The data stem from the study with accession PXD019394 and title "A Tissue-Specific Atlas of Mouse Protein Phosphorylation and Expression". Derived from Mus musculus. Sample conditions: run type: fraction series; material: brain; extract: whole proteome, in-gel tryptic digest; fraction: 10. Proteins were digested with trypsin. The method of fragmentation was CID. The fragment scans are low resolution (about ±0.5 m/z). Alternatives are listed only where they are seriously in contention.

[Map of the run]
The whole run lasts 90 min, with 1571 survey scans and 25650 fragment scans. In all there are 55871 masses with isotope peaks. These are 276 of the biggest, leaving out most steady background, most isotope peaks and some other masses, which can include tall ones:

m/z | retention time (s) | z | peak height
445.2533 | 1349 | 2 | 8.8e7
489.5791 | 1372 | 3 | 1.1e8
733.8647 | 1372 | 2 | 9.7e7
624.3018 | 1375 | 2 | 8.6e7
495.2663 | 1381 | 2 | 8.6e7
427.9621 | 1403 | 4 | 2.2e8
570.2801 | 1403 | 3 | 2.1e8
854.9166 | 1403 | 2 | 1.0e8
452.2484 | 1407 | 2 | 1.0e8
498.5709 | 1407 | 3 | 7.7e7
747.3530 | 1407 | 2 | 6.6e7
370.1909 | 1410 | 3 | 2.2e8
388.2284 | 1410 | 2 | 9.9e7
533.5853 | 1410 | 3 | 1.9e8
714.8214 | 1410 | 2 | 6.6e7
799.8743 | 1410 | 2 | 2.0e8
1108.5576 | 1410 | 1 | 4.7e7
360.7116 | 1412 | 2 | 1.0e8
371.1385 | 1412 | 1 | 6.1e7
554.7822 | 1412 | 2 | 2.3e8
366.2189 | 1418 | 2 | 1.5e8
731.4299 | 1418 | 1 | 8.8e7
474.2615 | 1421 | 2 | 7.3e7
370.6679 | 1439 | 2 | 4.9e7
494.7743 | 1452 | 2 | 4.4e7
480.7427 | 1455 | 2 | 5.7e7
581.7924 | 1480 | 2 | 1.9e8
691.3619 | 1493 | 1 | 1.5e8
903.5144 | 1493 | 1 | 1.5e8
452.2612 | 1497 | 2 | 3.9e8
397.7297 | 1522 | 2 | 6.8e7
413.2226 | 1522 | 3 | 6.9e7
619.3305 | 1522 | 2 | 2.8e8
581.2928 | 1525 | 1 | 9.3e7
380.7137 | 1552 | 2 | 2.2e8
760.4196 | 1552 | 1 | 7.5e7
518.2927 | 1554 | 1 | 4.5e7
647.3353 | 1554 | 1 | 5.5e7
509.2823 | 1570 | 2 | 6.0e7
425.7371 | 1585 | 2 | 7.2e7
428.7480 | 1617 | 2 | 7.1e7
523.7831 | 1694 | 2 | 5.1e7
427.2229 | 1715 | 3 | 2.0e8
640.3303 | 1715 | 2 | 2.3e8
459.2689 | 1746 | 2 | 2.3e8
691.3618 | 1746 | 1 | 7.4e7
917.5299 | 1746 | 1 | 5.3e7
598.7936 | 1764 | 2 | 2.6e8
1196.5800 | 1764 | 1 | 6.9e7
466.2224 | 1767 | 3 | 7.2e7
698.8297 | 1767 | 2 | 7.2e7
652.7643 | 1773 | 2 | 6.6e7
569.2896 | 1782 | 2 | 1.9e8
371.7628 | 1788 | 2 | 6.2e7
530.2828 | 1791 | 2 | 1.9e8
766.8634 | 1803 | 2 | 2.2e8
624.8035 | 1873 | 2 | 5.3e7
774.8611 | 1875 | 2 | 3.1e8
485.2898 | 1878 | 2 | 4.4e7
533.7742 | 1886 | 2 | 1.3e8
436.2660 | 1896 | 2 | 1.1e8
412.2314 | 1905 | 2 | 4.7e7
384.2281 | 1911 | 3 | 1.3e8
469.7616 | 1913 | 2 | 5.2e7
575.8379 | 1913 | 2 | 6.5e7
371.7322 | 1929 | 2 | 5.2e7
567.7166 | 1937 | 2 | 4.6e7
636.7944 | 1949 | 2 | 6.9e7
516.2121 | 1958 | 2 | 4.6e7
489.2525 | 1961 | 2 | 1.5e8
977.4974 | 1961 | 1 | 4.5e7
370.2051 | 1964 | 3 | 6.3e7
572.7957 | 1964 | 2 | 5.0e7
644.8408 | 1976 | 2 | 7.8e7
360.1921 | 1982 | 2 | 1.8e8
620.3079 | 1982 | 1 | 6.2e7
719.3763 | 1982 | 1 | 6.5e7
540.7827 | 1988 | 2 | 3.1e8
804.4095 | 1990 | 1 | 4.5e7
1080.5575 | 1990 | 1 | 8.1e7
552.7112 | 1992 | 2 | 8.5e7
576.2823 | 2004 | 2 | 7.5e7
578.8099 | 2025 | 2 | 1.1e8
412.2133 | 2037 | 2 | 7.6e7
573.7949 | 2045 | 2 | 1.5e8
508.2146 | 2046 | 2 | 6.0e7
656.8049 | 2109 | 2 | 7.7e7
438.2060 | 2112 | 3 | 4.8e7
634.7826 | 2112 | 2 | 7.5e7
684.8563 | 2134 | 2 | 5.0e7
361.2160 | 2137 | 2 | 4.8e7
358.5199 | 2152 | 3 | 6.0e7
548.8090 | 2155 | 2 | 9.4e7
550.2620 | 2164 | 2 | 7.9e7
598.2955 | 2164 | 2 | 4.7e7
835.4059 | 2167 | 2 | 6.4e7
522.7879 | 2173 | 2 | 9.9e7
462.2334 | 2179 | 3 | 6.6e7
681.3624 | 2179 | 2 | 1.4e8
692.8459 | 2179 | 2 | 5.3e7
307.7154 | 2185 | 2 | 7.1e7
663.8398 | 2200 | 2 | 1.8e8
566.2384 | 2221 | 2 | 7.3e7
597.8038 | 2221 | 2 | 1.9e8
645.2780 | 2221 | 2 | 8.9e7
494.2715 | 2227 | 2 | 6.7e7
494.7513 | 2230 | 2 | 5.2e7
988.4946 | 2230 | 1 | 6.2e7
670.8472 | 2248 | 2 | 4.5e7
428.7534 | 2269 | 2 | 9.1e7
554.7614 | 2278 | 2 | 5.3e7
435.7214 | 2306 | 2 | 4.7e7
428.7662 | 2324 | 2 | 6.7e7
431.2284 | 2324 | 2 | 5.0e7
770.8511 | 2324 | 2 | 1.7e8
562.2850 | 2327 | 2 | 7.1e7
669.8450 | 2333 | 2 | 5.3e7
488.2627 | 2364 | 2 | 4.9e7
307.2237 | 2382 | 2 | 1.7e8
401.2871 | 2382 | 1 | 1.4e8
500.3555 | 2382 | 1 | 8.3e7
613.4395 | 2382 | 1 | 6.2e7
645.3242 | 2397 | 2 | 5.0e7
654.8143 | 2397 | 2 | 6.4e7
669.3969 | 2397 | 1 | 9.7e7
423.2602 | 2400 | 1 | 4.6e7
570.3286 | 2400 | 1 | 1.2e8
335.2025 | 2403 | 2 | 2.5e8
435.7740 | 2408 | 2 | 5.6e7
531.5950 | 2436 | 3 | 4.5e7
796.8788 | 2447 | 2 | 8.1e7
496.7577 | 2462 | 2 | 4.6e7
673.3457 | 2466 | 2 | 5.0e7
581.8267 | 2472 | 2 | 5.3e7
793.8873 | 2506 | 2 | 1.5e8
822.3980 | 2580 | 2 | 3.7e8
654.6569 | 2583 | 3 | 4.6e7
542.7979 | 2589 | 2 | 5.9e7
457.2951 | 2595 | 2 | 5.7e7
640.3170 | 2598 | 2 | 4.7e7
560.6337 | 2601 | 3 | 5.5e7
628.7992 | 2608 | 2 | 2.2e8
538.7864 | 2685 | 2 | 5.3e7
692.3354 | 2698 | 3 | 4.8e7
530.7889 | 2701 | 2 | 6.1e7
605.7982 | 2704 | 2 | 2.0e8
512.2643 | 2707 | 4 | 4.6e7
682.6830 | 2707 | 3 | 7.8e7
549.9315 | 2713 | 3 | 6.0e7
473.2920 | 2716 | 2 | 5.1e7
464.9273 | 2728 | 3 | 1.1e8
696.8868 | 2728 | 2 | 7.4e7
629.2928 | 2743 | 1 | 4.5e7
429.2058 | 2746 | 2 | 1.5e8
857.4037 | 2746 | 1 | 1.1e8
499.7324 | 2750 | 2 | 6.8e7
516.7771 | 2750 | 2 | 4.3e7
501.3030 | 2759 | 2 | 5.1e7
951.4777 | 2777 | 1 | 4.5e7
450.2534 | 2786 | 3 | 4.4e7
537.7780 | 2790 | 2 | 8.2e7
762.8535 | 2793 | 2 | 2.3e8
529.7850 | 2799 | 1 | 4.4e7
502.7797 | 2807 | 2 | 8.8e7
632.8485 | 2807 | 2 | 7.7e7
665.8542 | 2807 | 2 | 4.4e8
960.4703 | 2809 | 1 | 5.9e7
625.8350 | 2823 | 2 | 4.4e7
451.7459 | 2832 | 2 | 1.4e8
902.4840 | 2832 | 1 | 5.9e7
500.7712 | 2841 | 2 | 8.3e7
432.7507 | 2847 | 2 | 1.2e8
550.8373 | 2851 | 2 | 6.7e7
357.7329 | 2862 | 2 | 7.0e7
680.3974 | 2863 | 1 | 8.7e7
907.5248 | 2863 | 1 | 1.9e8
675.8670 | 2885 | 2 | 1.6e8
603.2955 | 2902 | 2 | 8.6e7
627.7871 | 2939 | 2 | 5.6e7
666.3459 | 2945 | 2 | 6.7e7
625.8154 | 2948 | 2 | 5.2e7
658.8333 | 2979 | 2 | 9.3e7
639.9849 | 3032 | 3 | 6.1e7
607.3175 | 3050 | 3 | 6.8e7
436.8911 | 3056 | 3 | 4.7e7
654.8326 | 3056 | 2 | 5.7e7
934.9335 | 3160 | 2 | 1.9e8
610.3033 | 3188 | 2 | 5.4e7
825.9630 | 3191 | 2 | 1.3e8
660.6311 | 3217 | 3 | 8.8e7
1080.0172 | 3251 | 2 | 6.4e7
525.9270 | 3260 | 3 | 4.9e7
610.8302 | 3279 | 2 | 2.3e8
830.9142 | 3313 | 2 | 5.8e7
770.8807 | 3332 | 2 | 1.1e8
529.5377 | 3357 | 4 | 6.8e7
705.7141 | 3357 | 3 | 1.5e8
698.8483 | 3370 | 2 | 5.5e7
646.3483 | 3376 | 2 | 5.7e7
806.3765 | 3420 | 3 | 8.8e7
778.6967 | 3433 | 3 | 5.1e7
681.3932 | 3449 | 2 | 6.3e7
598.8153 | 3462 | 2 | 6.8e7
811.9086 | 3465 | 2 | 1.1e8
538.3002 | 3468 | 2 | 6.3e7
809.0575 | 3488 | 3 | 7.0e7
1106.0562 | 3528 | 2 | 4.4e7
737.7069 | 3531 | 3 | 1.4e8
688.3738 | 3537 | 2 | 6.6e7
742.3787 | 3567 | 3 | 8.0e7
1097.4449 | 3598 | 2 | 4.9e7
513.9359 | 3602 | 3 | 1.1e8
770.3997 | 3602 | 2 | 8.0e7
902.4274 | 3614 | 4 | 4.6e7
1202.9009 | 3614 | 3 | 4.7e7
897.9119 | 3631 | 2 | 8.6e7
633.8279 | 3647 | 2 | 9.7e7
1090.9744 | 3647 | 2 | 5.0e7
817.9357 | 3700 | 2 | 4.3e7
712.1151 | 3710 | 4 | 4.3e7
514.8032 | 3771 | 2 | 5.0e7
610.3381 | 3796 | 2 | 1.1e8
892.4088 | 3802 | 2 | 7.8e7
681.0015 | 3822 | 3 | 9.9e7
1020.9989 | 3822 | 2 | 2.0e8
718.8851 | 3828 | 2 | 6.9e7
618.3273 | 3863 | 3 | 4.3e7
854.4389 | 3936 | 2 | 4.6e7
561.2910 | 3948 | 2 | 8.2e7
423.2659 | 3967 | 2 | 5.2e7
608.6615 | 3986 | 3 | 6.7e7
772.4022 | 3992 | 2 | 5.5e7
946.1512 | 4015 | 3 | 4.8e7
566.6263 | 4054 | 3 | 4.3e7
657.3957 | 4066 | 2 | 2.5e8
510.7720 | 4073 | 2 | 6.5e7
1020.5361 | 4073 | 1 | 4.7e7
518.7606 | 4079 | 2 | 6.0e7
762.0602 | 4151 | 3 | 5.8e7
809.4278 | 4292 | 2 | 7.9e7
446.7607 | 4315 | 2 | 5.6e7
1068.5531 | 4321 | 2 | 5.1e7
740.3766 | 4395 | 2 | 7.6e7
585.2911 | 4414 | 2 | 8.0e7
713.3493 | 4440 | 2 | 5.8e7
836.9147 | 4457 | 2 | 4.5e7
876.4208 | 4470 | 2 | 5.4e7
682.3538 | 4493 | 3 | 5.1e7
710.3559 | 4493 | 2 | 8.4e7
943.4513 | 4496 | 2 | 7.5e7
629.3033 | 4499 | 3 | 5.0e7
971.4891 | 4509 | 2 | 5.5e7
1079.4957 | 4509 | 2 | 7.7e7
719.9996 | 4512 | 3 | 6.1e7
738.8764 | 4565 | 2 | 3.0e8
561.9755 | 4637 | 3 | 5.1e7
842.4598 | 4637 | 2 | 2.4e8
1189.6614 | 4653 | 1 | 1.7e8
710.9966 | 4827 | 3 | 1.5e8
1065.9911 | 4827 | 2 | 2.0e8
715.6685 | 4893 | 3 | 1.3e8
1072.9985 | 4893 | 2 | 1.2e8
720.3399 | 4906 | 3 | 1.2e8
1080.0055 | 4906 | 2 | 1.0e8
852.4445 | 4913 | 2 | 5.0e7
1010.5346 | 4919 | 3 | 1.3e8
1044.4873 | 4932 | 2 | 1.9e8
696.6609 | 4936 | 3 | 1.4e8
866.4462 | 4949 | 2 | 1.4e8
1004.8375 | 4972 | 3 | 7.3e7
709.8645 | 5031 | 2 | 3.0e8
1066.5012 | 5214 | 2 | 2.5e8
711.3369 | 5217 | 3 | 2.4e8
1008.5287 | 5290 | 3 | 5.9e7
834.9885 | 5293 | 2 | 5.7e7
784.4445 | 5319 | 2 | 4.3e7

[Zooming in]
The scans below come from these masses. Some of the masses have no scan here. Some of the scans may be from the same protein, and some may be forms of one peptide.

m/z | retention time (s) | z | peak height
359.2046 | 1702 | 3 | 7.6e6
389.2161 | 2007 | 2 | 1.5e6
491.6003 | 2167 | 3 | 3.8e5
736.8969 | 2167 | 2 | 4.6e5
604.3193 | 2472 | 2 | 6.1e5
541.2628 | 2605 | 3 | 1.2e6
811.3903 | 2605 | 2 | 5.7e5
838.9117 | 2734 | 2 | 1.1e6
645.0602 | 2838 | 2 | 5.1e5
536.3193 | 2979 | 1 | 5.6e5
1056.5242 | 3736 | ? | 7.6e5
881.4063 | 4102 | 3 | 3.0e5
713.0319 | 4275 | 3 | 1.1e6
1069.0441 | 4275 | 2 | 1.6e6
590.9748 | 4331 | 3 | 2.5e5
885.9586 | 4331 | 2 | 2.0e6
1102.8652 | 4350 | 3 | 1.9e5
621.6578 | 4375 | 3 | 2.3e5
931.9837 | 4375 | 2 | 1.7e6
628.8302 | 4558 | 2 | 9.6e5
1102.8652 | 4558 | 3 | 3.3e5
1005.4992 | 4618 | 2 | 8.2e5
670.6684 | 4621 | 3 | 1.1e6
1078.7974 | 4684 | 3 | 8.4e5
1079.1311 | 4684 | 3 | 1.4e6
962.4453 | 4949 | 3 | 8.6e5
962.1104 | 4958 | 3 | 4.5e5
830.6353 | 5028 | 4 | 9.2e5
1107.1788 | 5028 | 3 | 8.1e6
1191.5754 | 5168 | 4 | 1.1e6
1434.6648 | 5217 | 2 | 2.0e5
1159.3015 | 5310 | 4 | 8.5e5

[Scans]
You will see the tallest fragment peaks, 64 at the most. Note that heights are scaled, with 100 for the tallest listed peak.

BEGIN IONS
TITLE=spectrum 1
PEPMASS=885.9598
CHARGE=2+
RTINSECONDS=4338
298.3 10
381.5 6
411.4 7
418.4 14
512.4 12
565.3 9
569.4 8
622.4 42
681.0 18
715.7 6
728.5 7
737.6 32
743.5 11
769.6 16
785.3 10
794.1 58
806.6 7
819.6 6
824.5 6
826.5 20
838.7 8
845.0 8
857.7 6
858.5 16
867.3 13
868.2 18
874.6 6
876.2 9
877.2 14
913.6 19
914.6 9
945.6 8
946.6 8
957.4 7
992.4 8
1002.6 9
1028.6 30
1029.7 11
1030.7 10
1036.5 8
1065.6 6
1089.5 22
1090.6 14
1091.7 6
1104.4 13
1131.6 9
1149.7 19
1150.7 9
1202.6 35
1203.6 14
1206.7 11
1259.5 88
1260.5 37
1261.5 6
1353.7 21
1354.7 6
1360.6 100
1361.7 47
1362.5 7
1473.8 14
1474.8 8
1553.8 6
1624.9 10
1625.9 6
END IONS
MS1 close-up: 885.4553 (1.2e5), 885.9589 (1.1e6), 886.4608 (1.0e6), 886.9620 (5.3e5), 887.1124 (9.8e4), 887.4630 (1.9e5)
Sequence: AILITGC[Propionamide]DSGFGFSLAK
Match confidence: 0.90
Could also be: n/a
Protein: D-beta-hydroxybutyrate dehydrogenase, mitochondrial (Bdh1, Q80XN0)
Peak assignments:
y4	418.4
y5	565.3
y6	622.4
y7	769.6
y8	826.5
y9	913.6
y10	1028.6
y11	1202.6
y12	1259.5
y13	1360.6
y13^2	681.0
y14	1473.8
y14^2	737.6
y15^2	794.1
b3	298.3
b4	411.4
b5	512.4
b6	569.4
b7	743.5
b8	858.5
b9	945.6
b10	1002.6
b11	1149.7
b12	1206.7
b13	1353.7
b15	1553.8
b16	1624.9
y14-18^2	728.5
b11-18	1131.6
precursor-18^2	877.2
y9 isotope	914.6
y10 isotope	1029.7
b11 isotope	1150.7
y11 isotope	1203.6
y12 isotope	1260.5
b13 isotope	1354.7
y13 isotope	1361.7
y14 isotope	1474.8
b16 isotope	1625.9

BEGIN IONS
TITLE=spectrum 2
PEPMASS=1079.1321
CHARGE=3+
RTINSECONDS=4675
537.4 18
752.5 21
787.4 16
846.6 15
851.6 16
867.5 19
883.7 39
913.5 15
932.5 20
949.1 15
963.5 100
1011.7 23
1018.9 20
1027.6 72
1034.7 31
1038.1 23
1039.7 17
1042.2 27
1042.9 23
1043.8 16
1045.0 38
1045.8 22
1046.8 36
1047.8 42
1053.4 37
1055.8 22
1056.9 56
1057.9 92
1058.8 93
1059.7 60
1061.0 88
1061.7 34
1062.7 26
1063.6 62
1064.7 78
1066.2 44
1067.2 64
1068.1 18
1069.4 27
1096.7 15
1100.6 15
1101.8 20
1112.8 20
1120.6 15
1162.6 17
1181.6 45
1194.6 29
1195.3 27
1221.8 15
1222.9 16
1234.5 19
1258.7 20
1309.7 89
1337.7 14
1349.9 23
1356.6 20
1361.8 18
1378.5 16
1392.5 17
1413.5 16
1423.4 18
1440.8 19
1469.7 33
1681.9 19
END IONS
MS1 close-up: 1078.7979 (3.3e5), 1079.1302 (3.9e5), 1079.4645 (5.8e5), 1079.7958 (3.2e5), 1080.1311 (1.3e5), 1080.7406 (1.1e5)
Sequence: QFASWFDEAVQC[Carbamidomethyl]PDIGEANAMC[Carbamidomethyl]VATC[Carbamidomethyl]TR with an M+1 precursor
Match confidence: 0.90
Could also be: n/a
Protein: Pyridoxine-5'-phosphate oxidase (Pnpo, Q91XF0)
Peak assignments:
y4	537.4
y7	867.5
y9	1069.4
y13	1440.8
y16^2	883.7
y17^2	963.5
y18^2	1027.6
y20^2	1112.8
y22^2	1234.5
b10	1181.6
b11	1309.7
b12	1469.7
b14	1681.9
b24^2	1349.9

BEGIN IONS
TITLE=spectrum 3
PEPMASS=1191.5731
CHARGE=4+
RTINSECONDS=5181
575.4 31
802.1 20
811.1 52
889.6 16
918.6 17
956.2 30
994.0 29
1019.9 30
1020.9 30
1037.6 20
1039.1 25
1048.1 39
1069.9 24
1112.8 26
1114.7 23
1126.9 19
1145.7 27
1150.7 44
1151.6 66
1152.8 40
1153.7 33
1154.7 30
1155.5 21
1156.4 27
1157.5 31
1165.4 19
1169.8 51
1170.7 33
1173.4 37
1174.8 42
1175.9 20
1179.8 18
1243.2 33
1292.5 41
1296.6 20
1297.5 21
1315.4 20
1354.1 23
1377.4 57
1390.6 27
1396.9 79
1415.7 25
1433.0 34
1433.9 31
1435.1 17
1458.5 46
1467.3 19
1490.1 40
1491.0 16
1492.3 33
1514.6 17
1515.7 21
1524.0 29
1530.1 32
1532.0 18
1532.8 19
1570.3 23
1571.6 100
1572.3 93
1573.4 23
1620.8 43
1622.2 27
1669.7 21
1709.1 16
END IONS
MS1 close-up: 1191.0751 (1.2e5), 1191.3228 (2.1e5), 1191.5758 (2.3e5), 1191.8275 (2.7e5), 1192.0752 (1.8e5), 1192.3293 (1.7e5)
Sequence: KN[Deamidated]EELGQLYQDQEVPKPEYWGGYILYPQVMEFWQGQTNR with an M+1 precursor
Match confidence: 0.40
Could also be: KNEELGQLYQDQ[Deamidated]EVPKPEYWGGYILYPQVMEFWQGQTNR with an M+1 precursor (0.10); KNEELGQLYQ[Deamidated]DQEVPKPEYWGGYILYPQVMEFWQGQTNR with an M+1 precursor (0.10); KNEELGQLYQDQEVPKPEYWGGYILYPQVMEFWQGQTNR with an M+2 precursor (0.10)
A deamidated peptide is hard to tell from a heavier isotope of the unmodified one.
Protein: Pyridoxine-5'-phosphate oxidase (Pnpo, Q91XF0), if the peptide is right
Peak assignments, taking the likeliest candidate:
y5	575.4
y7	889.6
y9	1165.4
y10	1296.6
y13	1620.8
y13^2	811.1
b19^2	1145.7
b23^2	1377.4
b23^3	918.6
b24^3	956.2
b25^2	1490.1
b25^3	994.0
b26^2	1571.6
b29^3	1156.4
b31^3	1243.2
b33^3	1354.1
b34^3	1396.9
b36^3	1458.5
b37^3	1492.3
b38^3	1530.1
y10 isotope	1297.5

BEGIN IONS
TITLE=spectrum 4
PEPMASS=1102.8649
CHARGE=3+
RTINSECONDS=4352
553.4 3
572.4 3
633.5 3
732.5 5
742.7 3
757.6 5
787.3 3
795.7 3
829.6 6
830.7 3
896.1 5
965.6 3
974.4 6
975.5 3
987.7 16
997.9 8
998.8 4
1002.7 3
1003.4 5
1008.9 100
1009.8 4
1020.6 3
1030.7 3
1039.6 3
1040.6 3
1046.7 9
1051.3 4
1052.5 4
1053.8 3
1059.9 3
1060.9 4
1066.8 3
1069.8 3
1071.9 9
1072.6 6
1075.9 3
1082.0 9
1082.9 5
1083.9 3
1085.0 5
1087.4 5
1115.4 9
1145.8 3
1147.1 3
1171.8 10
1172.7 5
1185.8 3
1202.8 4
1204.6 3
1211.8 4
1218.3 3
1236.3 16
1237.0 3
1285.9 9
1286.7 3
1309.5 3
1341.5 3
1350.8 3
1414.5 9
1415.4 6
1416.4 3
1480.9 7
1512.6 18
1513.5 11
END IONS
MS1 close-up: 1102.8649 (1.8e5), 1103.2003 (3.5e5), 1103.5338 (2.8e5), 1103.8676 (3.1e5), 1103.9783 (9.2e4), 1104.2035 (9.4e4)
Sequence: LGIPVEQVELSM[Oxidation]GM[Oxidation]SMDFQHAIEVGSTNVR
Match confidence: 0.60
Could also be: LGIPVEQVELSM[Oxidation]GMSM[Oxidation]DFQHAIEVGSTNVR (0.25); LGIPVEQVELSMGM[Oxidation]SM[Oxidation]DFQHAIEVGSTNVR (0.05)
The doubt is over which residue is modified.
Protein: Pyridoxal phosphate homeostasis protein (Plpbp, Q9Z2Y8)
Peak assignments, taking the likeliest candidate:
y6	633.5
y7	732.5
y9	974.4
y16^2	896.1
y19^2	1071.9
y20^2	1115.4
y21^2	1171.8
y22^2	1236.3
y23^2	1285.9
y25^2	1414.5
y27^2	1512.6
y27^3	1008.9
y28^3	1046.7
b9	965.6
y9 isotope	975.5

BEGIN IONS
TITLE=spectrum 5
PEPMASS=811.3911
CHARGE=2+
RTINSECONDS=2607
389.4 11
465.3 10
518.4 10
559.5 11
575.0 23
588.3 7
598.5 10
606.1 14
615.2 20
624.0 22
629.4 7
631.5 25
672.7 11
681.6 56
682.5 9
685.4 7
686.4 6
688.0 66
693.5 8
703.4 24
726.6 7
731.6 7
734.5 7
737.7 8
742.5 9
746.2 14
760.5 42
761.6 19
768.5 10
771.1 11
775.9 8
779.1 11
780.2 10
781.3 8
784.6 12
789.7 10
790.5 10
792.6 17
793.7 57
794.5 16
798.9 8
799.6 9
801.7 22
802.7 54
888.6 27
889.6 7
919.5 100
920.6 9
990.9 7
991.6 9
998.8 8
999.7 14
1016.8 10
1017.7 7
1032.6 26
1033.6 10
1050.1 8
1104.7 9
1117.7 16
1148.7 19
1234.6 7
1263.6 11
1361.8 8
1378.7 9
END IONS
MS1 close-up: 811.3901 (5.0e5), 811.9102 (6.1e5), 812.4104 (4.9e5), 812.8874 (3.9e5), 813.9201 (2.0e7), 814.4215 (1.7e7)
Sequence: MEDETQKELETLR
Match confidence: 0.99
Could also be: n/a
Protein: a variant or close relative of Phosphatidylinositol transfer protein beta isoform (Pitpnb, P53811)
Peak assignments:
y3	389.4
y4	518.4
y5	631.5
y6	760.5
y7	888.6
y8	1016.8
y9	1117.7
y9^2	559.5
y10^2	624.0
y11	1361.8
y11^2	681.6
y12^2	746.2
b6	734.5
b8	991.6
b9	1104.7
b5-18	588.3
precursor-18^2	802.7
y6 isotope	761.6
y7 isotope	889.6
y8 isotope	1017.7

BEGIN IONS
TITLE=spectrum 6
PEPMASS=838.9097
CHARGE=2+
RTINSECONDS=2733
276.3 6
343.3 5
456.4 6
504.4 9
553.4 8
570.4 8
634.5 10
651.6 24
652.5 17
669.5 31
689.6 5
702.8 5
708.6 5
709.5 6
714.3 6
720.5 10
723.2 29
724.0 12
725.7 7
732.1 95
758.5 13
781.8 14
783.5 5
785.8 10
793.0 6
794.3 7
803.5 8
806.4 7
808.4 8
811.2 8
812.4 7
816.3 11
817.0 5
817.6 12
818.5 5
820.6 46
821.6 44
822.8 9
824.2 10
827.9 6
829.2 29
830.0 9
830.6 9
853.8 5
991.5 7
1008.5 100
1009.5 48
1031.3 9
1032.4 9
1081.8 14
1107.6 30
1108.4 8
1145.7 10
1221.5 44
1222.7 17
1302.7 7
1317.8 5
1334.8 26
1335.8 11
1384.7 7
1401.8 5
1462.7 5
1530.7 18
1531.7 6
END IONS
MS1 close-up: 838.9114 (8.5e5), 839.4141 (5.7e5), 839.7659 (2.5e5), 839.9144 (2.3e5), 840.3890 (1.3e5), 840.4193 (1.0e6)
Sequence: TIQLNVC[Propionamide]NSEEVEK
Match confidence: 0.75
Could also be: n/a
Protein: D-beta-hydroxybutyrate dehydrogenase, mitochondrial (Bdh1, Q80XN0), if the peptide is right
Peak assignments:
y2	276.3
y4	504.4
y6	720.5
y8	1008.5
y9	1107.6
y10	1221.5
y11	1334.8
y12	1462.7
y12^2	732.1
b3	343.3
b4	456.4
b5	570.4
b6	669.5
b11	1302.7
b12	1401.8
b13	1530.7
y8-17	991.5
y11-17	1317.8
y12-18^2	723.2
b5-17	553.4
b6-18	651.6
b12-17	1384.7
y8 isotope	1009.5
y9 isotope	1108.4
y10 isotope	1222.7
y11 isotope	1335.8
b13 isotope	1531.7

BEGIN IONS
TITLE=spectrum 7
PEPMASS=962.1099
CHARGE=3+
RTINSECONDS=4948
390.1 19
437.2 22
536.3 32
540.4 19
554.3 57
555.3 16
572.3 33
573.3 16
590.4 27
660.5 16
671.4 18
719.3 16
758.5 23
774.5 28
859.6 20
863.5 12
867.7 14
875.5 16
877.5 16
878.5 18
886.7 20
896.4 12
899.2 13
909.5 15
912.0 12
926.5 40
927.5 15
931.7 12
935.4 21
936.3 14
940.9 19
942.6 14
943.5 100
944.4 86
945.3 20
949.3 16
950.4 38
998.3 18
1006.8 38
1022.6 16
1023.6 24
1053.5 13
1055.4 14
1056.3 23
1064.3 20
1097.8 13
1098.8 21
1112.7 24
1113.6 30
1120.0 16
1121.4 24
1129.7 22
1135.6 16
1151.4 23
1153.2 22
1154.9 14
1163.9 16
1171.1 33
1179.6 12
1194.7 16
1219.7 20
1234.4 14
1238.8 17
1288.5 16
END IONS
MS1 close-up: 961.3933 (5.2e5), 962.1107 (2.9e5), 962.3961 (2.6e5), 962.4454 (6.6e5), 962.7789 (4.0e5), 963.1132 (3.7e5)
Sequence: GM[Oxidation]WGLVNNAGISTFGEVEFTSMETYK
Match confidence: 0.55
Could also be: GMWGLVNNAGISTFGEVEFTSM[Oxidation]ETYK (0.30)
The doubt is over which residue is modified.
Protein: D-beta-hydroxybutyrate dehydrogenase, mitochondrial (Bdh1, Q80XN0)
Peak assignments, taking the likeliest candidate:
y4	540.4
y5	671.4
y6	758.5
y7	859.6
y8	1006.8
y9	1135.6
y15^2	878.5
y16^2	935.4
y19^2	1056.3
b6	660.5
b7	774.5
b11	1129.7
b17^2	875.5
b20^2	1064.3
b24^2	1288.5
b11-17	1112.7
b21-18^2	1098.8

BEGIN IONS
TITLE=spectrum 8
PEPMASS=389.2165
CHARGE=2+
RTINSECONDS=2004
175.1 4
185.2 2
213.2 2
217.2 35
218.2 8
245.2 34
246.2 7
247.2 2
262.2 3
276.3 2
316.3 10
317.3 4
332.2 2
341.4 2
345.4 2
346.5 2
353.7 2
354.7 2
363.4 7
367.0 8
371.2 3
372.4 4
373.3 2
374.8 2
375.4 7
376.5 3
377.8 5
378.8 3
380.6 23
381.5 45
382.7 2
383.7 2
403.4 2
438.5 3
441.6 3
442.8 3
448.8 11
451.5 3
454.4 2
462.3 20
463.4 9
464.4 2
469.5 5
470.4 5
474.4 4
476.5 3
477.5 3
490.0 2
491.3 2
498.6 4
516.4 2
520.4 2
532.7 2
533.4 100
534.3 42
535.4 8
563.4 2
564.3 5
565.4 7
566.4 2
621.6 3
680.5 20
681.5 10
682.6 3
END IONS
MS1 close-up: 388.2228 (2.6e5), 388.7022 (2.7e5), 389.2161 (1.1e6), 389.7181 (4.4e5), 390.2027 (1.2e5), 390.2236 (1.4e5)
Sequence: PFASLSR
Match confidence: 0.99
Could also be: n/a
Protein: Glucose-6-phosphatase 3 (G6pc3, Q6NSQ9)
Peak assignments:
y1	175.1
y2	262.2
y4	462.3
y5	533.4
y6	680.5
b2	245.2
b3	316.3
b4	403.4
a2	217.2
precursor-18^2	380.6
y5 isotope	534.3
y6 isotope	681.5

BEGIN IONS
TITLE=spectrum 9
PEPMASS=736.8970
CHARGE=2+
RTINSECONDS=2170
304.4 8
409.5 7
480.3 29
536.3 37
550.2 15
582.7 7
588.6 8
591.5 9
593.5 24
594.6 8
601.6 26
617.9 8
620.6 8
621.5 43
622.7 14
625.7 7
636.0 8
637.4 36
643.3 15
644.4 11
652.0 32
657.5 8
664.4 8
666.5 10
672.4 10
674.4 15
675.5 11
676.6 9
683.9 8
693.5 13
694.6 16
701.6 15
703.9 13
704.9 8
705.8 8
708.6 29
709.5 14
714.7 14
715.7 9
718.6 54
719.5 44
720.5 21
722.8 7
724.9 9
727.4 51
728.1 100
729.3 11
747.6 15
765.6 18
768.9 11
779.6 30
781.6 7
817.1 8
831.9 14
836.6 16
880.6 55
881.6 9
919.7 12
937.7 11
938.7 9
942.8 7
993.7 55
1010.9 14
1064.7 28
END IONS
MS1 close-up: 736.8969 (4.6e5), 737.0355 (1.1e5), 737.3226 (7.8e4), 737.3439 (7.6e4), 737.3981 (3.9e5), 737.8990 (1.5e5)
Sequence: AVTHALTAATPYTR
Match confidence: 0.99
Could also be: n/a
Protein: D-beta-hydroxybutyrate dehydrogenase, mitochondrial (Bdh1, Q80XN0)
Peak assignments:
y4	536.3
y5	637.4
y6	708.6
y7	779.6
y8	880.6
y9	993.7
y10	1064.7
y11^2	601.6
y12^2	652.0
y13^2	701.6
b4	409.5
b5	480.3
b6	593.5
b7	694.6
b8	765.6
b9	836.6
b10	937.7
b8-18	747.6
b10-18	919.7
a7	666.5
precursor-18^2	728.1
b6 isotope	594.6
y6 isotope	709.5
y8 isotope	881.6

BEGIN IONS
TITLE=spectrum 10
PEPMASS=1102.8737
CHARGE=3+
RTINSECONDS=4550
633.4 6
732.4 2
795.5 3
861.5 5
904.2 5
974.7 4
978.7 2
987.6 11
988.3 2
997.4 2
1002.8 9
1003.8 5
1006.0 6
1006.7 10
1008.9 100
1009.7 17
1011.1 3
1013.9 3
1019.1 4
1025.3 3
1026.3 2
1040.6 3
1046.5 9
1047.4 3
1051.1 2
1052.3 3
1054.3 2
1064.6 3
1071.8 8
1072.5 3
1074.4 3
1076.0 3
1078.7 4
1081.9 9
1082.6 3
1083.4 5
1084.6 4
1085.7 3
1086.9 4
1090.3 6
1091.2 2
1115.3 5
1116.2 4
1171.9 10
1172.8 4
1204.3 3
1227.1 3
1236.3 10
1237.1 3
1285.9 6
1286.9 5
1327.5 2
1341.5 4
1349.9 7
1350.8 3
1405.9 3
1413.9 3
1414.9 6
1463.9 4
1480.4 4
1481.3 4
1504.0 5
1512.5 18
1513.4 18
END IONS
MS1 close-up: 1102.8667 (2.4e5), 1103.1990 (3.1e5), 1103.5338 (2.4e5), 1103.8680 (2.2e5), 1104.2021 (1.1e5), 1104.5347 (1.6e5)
Sequence: LGIPVEQVELSMGM[Oxidation]SM[Oxidation]DFQHAIEVGSTNVR
Match confidence: 0.75
Could also be: LGIPVEQVELSM[Oxidation]GMSM[Oxidation]DFQHAIEVGSTNVR (0.10)
The doubt is over which residue is modified.
Protein: Pyridoxal phosphate homeostasis protein (Plpbp, Q9Z2Y8)
Peak assignments, taking the likeliest candidate:
y6	633.4
y7	732.4
y8	861.5
y18^2	1006.0
y19^2	1071.8
y21^2	1171.9
y22^2	1236.3
y27^2	1512.5
y27^3	1008.9
y28^3	1046.5
b10	1078.7
y27-18^3 or y27-17^3	1002.8

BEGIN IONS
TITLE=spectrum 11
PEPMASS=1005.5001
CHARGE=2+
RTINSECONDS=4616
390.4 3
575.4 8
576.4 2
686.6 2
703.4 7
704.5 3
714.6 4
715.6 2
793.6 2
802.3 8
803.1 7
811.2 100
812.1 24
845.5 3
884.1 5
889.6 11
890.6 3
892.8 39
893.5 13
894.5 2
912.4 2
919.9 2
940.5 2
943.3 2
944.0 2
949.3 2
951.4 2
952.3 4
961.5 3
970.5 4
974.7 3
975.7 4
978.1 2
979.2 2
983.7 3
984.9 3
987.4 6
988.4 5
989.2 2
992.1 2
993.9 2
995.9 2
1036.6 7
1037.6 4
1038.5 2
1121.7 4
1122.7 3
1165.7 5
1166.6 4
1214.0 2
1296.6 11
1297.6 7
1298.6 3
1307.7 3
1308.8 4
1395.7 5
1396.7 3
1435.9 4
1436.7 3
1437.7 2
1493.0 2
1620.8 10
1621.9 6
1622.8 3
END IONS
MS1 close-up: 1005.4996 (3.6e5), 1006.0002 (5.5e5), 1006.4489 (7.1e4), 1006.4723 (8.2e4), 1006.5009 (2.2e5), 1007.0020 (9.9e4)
Sequence: ILYPQVMEFWQGQTNR
Match confidence: 0.99
Could also be: n/a
Protein: Pyridoxine-5'-phosphate oxidase (Pnpo, Q91XF0)
Peak assignments:
y5	575.4
y6	703.4
y7	889.6
y8	1036.6
y9	1165.7
y10	1296.6
y11	1395.7
y13	1620.8
y13^2	811.2
y14^2	892.8
b6	714.6
b7	845.5
b8	974.7
b9	1121.7
b10	1307.7
b11	1435.9
a6	686.6
y13-18^2 or y13-17^2	802.3
y5 isotope	576.4
y6 isotope	704.5
b6 isotope	715.6
y7 isotope	890.6
y8 isotope	1037.6
b9 isotope	1122.7
y9 isotope	1166.6
y10 isotope	1297.6
y11 isotope	1396.7
b11 isotope	1436.7
y13 isotope	1621.9

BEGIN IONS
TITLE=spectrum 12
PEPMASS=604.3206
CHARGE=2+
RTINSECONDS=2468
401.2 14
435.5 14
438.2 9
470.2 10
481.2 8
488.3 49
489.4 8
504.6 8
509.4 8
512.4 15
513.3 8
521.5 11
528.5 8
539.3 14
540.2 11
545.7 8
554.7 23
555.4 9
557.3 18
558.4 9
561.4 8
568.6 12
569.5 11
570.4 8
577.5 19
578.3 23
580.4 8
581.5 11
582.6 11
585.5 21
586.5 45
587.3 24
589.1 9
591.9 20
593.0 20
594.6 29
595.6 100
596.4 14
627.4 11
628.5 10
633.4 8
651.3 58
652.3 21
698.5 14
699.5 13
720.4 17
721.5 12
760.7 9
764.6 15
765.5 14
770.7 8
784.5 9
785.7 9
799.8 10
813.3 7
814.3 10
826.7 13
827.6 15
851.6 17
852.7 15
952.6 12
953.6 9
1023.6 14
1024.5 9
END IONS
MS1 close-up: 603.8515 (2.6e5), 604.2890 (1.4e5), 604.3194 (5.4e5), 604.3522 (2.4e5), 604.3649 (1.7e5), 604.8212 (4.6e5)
Sequence: IAATSLYSPER
Match confidence: 0.99
Could also be: n/a
Protein: D-beta-hydroxybutyrate dehydrogenase, mitochondrial (Bdh1, Q80XN0)
Peak assignments:
y3	401.2
y4	488.3
y5	651.3
y6	764.6
y7	851.6
y8	952.6
y9	1023.6
b6	557.3
b7	720.4
precursor-18^2	595.6
y4 isotope	489.4
y5 isotope	652.3
y8 isotope	953.6
y9 isotope	1024.5

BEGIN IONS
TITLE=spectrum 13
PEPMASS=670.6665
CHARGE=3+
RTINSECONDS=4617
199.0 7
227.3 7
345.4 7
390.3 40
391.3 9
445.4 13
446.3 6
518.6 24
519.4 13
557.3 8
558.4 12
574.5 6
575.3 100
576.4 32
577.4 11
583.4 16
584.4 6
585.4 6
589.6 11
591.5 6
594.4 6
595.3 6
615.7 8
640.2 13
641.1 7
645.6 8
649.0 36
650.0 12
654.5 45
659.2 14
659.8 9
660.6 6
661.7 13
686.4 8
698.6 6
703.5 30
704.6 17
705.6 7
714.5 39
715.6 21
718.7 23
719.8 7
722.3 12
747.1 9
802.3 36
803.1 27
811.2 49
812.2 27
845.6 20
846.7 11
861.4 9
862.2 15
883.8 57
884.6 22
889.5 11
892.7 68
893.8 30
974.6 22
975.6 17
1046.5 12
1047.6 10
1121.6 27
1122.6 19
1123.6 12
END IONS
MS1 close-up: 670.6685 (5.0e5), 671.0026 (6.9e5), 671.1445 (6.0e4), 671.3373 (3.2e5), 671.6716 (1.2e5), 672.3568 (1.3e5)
The same neutral mass as scan 11, in a different charge state and at about the same time. Shared peaks include scan 11's b6, b7, b8, b9, y5, y6, y7 and y14^2.
Sequence: ILYPQVMEFWQGQTNR
Match confidence: 0.99
Could also be: n/a
Protein: Pyridoxine-5'-phosphate oxidase (Pnpo, Q91XF0)
Peak assignments:
y5	575.3
y6	703.5
y7	889.5
y7^2	445.4
y9^2	583.4
y10^2	649.0
y11^2	698.6
y14^2	892.7
b2	227.3
b6	714.5
b7	845.6
b8	974.6
b9	1121.6
b10^2	654.5
b11^2	718.7
b12^2	747.1
b14^2	861.4
y5-18	557.3
y5-17	558.4
y9-18^2	574.5
b10-18^2	645.6
y3 or b3	390.3
y6-17 or a6	686.4
b13^2 or y13^2	811.2
y5 isotope	576.4
y6 isotope	704.6
b6 isotope	715.6
b7 isotope	846.7
b8 isotope	975.6
b9 isotope	1122.6

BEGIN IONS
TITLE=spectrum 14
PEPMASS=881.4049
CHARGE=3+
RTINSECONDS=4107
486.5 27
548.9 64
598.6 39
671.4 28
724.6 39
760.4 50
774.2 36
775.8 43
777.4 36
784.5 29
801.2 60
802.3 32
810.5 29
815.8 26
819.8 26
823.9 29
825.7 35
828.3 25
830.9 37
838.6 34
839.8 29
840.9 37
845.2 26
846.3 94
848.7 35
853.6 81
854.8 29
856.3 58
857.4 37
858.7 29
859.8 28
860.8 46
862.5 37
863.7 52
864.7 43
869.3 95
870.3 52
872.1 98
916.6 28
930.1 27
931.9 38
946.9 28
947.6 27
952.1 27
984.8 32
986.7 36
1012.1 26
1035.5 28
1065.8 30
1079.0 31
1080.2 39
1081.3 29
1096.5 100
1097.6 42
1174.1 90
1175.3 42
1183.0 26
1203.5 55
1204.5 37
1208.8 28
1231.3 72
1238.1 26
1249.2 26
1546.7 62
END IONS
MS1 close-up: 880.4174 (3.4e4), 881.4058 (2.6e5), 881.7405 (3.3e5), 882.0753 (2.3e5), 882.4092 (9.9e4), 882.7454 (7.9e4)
Sequence: NEELGQLYQDQEVPKPEYWGGY
Match confidence: 0.90
Could also be: n/a
Protein: Pyridoxine-5'-phosphate oxidase (Pnpo, Q91XF0)
Peak assignments:
y9	1096.5
y14^2	848.7
y15^2	930.1
y16^2	986.7
y18^2	1079.0
b6	671.4
b8	947.6
b12^2	724.6
b13	1546.7
b19^2	1174.1
b21^2	1231.3
y6 or b13^2	774.2
y13^2 or b7	784.5
y9 isotope	1097.6

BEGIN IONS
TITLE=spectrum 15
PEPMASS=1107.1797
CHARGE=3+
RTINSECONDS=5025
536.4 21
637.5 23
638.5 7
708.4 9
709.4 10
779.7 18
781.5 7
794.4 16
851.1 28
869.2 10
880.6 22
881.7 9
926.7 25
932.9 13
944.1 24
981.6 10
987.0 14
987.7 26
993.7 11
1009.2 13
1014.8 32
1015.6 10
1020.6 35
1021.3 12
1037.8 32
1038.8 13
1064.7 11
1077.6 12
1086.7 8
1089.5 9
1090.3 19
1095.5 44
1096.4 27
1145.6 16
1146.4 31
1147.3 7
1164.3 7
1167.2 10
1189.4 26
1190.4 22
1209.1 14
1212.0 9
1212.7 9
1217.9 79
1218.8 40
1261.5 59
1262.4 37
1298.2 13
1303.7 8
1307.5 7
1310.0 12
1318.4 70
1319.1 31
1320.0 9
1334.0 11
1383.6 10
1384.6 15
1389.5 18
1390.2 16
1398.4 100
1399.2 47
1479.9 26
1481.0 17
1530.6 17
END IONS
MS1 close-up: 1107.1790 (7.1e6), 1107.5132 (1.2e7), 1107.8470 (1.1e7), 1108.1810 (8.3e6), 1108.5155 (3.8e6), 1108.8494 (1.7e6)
Compared with scan 9, the neutral mass is about 1846.74 Da heavier. Shared peaks include that scan's y4, y5, y6, y7, y8, y9 and y10.
Sequence: METYC[Carbamidomethyl]NSGSTDTSSVINAVTHALTAATPYTR
Match confidence: 0.99
Could also be: n/a
Protein: D-beta-hydroxybutyrate dehydrogenase, mitochondrial (Bdh1, Q80XN0)
Peak assignments:
y4	536.4
y5	637.5
y6	708.4
y7	779.7
y8	880.6
y9	993.7
y10	1064.7
y15^2	794.4
y20^2	1037.8
y21^2	1095.5
y22^2	1145.6
y23^2	1189.4
y24^2	1217.9
y25^2	1261.5
y26^2	1318.4
y27^2	1398.4
y28^2	1479.9
y29^2	1530.6
y29^3	1020.6
b22^2	1164.3
b6-18	781.5
y19^2 or y28^3	987.0
y5 isotope	638.5
y8 isotope	881.7

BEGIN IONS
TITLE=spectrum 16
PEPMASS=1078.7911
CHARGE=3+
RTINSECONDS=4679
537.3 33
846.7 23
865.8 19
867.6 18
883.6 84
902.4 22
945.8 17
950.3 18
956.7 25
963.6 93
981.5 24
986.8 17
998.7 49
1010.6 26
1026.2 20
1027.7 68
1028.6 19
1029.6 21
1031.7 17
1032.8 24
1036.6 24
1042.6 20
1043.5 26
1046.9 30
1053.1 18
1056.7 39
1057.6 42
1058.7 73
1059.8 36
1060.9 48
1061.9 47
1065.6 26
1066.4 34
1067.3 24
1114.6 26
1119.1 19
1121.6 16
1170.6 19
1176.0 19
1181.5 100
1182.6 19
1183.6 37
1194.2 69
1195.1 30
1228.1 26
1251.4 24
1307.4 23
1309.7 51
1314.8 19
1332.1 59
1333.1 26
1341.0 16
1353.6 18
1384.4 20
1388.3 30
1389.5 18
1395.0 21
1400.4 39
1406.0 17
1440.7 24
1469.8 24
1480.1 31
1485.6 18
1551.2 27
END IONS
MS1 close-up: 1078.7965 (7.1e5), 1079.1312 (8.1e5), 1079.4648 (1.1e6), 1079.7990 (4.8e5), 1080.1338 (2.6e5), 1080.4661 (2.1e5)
Sequence: QFASWFDEAVQC[Carbamidomethyl]PDIGEANAMC[Carbamidomethyl]VATC[Carbamidomethyl]TR
Match confidence: 0.90
Could also be: n/a
Protein: Pyridoxine-5'-phosphate oxidase (Pnpo, Q91XF0)
Peak assignments:
y4	537.3
y7	867.6
y8	998.7
y10	1183.6
y13	1440.7
y16^2	883.6
y17^2	963.6
y18^2	1027.7
b10	1181.5
b11	1309.7
b12	1469.8
b20^2	1119.1
b25^2	1400.4
b9-17	1065.6
y26^2 or b26^2	1480.1
b10 isotope	1182.6

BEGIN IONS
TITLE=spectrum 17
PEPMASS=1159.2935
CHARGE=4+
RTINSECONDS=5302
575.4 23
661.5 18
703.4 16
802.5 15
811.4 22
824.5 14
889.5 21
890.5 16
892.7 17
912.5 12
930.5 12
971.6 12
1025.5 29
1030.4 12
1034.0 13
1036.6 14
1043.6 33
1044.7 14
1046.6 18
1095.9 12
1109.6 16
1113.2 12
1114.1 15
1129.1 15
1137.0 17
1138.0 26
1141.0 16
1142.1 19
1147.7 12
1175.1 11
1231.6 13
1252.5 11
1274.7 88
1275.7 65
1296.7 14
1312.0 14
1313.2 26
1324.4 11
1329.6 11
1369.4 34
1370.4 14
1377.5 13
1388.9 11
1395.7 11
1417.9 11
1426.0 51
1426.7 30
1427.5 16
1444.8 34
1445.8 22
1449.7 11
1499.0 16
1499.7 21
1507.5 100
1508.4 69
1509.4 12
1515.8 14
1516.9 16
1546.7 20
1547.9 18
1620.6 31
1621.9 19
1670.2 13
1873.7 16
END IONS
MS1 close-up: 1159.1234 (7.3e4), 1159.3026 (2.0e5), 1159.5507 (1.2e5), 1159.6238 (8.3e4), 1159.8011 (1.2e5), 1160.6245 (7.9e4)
Sequence: N[Deamidated]EELGQLYQDQEVPKPEYWGGYILYPQVMEFWQGQTNR
Match confidence: 0.25
Could also be: NEELGQLYQDQEVPKPEYWGGYILYPQ[Deamidated]VMEFWQGQTNR (0.15); NEELGQLYQDQ[Deamidated]EVPKPEYWGGYILYPQVMEFWQGQTNR (0.15); NEELGQLYQ[Deamidated]DQEVPKPEYWGGYILYPQVMEFWQGQTNR (0.15)
The doubt is over which residue is modified.
Protein: Pyridoxine-5'-phosphate oxidase (Pnpo, Q91XF0), if the peptide is right
Peak assignments, taking the likeliest candidate:
y5	575.4
y6	703.4
y7	889.5
y8	1036.6
y10	1296.7
y11	1395.7
y14^2	892.7
b21^2	1231.6
b22^2	1313.2
b23^2	1369.4
b24^2	1426.0
b28^2	1670.2
b31^2	1873.7
b8-18	930.5
y37^3 or b25^2	1507.5
b27^2 or y13	1620.6

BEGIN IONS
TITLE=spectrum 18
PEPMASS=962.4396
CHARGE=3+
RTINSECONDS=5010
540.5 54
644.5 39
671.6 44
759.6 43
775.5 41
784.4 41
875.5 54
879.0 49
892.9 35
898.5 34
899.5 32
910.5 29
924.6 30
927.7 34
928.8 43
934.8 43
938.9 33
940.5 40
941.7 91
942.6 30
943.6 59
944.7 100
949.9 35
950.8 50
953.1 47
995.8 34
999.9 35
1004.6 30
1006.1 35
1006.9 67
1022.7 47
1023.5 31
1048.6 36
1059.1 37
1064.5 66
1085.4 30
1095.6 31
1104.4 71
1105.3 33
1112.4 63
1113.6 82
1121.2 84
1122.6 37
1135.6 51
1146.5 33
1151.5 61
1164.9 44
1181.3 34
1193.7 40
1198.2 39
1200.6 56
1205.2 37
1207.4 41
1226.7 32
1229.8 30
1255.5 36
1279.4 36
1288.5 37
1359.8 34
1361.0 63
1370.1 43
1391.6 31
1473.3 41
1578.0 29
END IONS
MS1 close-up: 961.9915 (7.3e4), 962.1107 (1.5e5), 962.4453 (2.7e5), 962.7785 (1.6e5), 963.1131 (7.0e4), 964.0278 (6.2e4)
Sequence: GMWGLVNN[Deamidated]AGISTFGEVEFTSM[Oxidation]ETYK
Match confidence: 0.45
Could also be: GMWGLVNNAGISTFGEVEFTSM[Oxidation]ETYK with an M+1 precursor (0.25); GMWGLVN[Deamidated]NAGISTFGEVEFTSM[Oxidation]ETYK (0.15)
A deamidated peptide is hard to tell from a heavier isotope of the unmodified one.
Protein: D-beta-hydroxybutyrate dehydrogenase, mitochondrial (Bdh1, Q80XN0)
Peak assignments, taking the likeliest candidate:
y4	540.5
y7	875.5
y8	1022.7
y9	1151.5
y19^2	1064.5
b6	644.5
b9	944.7
b19^2	1006.1
y8 isotope	1023.5

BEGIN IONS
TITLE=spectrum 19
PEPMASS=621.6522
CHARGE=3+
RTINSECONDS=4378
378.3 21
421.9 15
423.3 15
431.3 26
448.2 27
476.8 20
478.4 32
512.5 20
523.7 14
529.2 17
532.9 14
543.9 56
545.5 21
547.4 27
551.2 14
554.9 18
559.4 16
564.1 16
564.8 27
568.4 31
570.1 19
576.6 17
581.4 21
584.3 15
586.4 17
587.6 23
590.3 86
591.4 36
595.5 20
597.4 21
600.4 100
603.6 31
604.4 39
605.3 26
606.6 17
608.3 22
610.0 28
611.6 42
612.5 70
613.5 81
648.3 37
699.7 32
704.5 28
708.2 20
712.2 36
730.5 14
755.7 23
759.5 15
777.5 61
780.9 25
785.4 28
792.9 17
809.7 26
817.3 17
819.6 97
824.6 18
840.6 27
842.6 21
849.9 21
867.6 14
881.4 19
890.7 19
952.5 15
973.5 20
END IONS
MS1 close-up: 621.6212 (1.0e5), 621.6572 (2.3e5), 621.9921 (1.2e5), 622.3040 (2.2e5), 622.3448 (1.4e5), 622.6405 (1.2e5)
Sequence: LM[Oxidation]AVPNLSMLETVDSVK
Match confidence: 0.90
Could also be: n/a
Protein: Pyridoxal phosphate homeostasis protein (Plpbp, Q9Z2Y8)
Peak assignments:
y4	448.2
y5	547.4
y6	648.3
y7	777.5
y8	890.7
y10^2	554.9
y11^2	611.6
b4	431.3
b8	842.6
b8^2	421.9
b9	973.5
b10^2	543.9
b11^2	608.3
b15^2	809.7
b9-18^2	478.4
b13-18^2	699.7

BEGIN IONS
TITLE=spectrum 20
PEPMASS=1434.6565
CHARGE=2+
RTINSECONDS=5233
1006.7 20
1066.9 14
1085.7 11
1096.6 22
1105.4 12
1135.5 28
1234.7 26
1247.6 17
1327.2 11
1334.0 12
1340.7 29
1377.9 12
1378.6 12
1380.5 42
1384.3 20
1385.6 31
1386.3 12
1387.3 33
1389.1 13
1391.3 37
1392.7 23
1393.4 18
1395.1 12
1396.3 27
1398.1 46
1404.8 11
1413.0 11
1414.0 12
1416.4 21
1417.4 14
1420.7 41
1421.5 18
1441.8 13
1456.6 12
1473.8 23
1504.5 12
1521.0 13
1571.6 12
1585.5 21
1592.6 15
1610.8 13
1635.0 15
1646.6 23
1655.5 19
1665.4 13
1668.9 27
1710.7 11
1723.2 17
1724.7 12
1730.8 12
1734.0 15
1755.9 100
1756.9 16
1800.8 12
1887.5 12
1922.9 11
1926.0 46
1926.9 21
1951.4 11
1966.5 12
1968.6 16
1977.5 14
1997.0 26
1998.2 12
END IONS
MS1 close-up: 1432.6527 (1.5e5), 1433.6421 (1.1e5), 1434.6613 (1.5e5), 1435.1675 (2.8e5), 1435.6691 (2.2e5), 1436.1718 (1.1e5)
Sequence: GMWGLVNNAGISTFGEVEFTSMETYK
Match confidence: 0.90
Could also be: n/a
Protein: D-beta-hydroxybutyrate dehydrogenase, mitochondrial (Bdh1, Q80XN0)
Peak assignments:
y8	1006.7
y9	1135.5
y10	1234.7
y12	1420.7
y14	1668.9
y15	1755.9
y17	1926.0
y18	1997.0
y24^2	1340.7
b16	1635.0
b17	1734.0
b11-17	1096.6
a11	1085.7
y12 isotope	1421.5
y15 isotope	1756.9
y17 isotope	1926.9

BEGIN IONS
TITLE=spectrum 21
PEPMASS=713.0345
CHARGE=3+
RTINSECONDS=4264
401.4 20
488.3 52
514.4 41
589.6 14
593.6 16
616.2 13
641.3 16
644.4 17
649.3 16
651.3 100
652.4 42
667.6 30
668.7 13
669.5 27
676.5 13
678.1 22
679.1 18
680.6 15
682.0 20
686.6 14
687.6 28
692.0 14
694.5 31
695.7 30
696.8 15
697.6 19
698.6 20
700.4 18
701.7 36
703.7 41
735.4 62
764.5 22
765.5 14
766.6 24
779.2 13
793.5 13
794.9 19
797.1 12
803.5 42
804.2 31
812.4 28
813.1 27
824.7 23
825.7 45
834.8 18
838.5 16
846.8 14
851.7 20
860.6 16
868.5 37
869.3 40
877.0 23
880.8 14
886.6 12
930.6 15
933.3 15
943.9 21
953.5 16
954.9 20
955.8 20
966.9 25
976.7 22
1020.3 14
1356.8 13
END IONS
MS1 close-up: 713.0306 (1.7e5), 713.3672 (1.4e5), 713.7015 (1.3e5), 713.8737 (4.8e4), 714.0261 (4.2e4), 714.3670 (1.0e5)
Relative to scan 12, this peptide measures about 929.46 Da heavier. Shared peaks include that scan's y3, y4, y5, y6 and y7.
Sequence: VSVVEPGN[Deamidated]FIAATSLYSPER
Match confidence: 0.85
Could also be: n/a
Protein: D-beta-hydroxybutyrate dehydrogenase, mitochondrial (Bdh1, Q80XN0)
Peak assignments:
y3	401.4
y4	488.3
y5	651.3
y6	764.5
y7	851.7
y12^2	678.1
y13^2	735.4
y15^2	812.4
y16^2	877.0
b5	514.4
b9	930.6
b12^2	593.6
b14^2	687.6
b16^2	825.7
b17^2	869.3
y5 isotope	652.4
y6 isotope	765.5

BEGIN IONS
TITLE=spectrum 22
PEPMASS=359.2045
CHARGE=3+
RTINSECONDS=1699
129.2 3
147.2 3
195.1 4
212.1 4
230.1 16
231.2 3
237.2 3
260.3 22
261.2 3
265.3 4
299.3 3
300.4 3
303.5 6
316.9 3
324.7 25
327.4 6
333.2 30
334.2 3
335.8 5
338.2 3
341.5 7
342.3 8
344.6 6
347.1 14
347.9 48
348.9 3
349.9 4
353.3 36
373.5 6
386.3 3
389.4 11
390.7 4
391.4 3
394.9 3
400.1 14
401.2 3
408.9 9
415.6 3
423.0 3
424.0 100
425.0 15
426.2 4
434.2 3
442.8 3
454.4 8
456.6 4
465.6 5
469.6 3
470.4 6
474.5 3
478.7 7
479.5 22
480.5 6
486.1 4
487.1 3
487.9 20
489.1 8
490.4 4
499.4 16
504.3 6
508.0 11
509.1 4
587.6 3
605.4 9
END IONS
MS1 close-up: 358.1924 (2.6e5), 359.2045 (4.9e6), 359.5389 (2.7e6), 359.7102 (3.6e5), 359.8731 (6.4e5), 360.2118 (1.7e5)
Sequence: KEDTQTLLK
Match confidence: 0.45
Could also be: n/a
Protein: Eukaryotic translation elongation factor 1 epsilon-1 (Eef1e1, Q9D1M4), if the peptide is right
Peak assignments:
y2	260.3
b7^2	408.9
b7-18^2	400.1
precursor-18^3	353.3

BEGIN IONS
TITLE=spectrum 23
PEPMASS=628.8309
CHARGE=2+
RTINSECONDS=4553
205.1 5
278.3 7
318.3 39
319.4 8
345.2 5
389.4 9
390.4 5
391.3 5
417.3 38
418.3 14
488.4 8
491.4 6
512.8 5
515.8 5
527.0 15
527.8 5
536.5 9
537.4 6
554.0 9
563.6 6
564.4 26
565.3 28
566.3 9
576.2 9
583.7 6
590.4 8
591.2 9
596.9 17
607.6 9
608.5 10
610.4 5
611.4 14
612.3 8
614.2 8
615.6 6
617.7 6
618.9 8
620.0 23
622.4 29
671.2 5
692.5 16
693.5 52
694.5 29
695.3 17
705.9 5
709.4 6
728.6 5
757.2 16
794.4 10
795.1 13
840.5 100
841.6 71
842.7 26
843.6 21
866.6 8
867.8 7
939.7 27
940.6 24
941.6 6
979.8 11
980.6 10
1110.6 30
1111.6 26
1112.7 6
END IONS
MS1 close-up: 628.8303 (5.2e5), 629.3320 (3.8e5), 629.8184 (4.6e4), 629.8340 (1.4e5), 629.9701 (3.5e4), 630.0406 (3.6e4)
Sequence: GFLVFAGC[Propionamide]LMK
Match confidence: 0.90
Could also be: n/a
Protein: D-beta-hydroxybutyrate dehydrogenase, mitochondrial (Bdh1, Q80XN0)
Peak assignments:
y2	278.3
y3	391.3
y4	565.3
y5	622.4
y6	693.5
y7	840.5
y8	939.7
y9^2	527.0
b2	205.1
b3	318.3
b4	417.3
b5	564.4
b7	692.5
b8	866.6
b9	979.8
b10	1110.6
a4	389.4
a5	536.5
precursor-18^2	620.0
b4 isotope	418.3
y4 isotope	566.3
y6 isotope	694.5
b10 isotope	1111.6

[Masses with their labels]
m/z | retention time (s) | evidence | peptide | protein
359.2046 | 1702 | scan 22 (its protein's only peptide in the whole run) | KEDTQTLLK (only a guess) | Eef1e1, if the peptide is right (rests on one peptide)
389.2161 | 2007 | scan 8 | PFASLSR | G6pc3
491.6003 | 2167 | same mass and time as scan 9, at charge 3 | AVTHALTAATPYTR | Bdh1
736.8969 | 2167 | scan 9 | AVTHALTAATPYTR | Bdh1
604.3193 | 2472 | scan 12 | IAATSLYSPER | Bdh1
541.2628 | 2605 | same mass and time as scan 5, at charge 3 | MEDETQKELETLR | a variant or close relative of Pitpnb
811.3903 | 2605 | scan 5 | MEDETQKELETLR | a variant or close relative of Pitpnb
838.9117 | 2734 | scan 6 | TIQLNVC[Propionamide]NSEEVEK (uncertain) | Bdh1, if the peptide is right
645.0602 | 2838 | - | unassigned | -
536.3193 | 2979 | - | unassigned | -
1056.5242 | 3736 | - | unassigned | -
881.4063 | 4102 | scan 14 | NEELGQLYQDQEVPKPEYWGGY | Pnpo
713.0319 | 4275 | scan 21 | VSVVEPGN[Deamidated]FIAATSLYSPER | Bdh1
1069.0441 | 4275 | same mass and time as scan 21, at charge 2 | VSVVEPGN[Deamidated]FIAATSLYSPER | Bdh1
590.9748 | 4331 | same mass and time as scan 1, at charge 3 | AILITGC[Propionamide]DSGFGFSLAK | Bdh1
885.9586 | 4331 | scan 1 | AILITGC[Propionamide]DSGFGFSLAK | Bdh1
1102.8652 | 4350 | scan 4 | LGIPVEQVELSM[Oxidation]GM[Oxidation]SMDFQHAIEVGSTNVR (site uncertain) | Plpbp
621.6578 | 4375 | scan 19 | LM[Oxidation]AVPNLSMLETVDSVK | Plpbp
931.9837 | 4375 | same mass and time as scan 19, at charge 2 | LM[Oxidation]AVPNLSMLETVDSVK | Plpbp
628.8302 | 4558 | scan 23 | GFLVFAGC[Propionamide]LMK | Bdh1
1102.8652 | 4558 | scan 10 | LGIPVEQVELSMGM[Oxidation]SM[Oxidation]DFQHAIEVGSTNVR (site uncertain) | Plpbp
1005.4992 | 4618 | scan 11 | ILYPQVMEFWQGQTNR | Pnpo
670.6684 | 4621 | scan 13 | ILYPQVMEFWQGQTNR | Pnpo
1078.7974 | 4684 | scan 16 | QFASWFDEAVQC[Carbamidomethyl]PDIGEANAMC[Carbamidomethyl]VATC[Carbamidomethyl]TR | Pnpo
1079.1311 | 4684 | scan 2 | QFASWFDEAVQC[Carbamidomethyl]PDIGEANAMC[Carbamidomethyl]VATC[Carbamidomethyl]TR with an M+1 precursor | Pnpo
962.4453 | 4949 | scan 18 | GMWGLVNN[Deamidated]AGISTFGEVEFTSM[Oxidation]ETYK (uncertain) | Bdh1
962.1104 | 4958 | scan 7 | GM[Oxidation]WGLVNNAGISTFGEVEFTSMETYK (site uncertain) | Bdh1
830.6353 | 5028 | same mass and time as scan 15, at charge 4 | METYC[Carbamidomethyl]NSGSTDTSSVINAVTHALTAATPYTR | Bdh1
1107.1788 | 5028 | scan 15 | METYC[Carbamidomethyl]NSGSTDTSSVINAVTHALTAATPYTR | Bdh1
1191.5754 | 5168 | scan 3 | KN[Deamidated]EELGQLYQDQEVPKPEYWGGYILYPQVMEFWQGQTNR with an M+1 precursor (only a guess) | Pnpo, if the peptide is right
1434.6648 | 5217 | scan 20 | GMWGLVNNAGISTFGEVEFTSMETYK | Bdh1
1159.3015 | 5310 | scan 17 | N[Deamidated]EELGQLYQDQEVPKPEYWGGYILYPQVMEFWQGQTNR (only a guess) | Pnpo, if the peptide is right

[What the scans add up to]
- Scans 1, 7, 9, 12, 15, 18, 20, 21 and 23: 7 peptides of D-beta-hydroxybutyrate dehydrogenase, mitochondrial (Bdh1, Q80XN0). These scans cover residues 57-73, 79-89, 137-162, 233-252 and 284-314 of its 343 residues. Scan 6 may belong here too.
- Scans 2, 11, 13, 14 and 16: 3 peptides of Pyridoxine-5'-phosphate oxidase (Pnpo, Q91XF0). These scans cover residues 61-88 and 188-225 of its 261 residues. Scans 3 and 17 may belong here too.
- Scans 4, 10 and 19: 2 peptides of Pyridoxal phosphate homeostasis protein (Plpbp, Q9Z2Y8). These scans cover residues 105-121 and 212-241 of its 274 residues.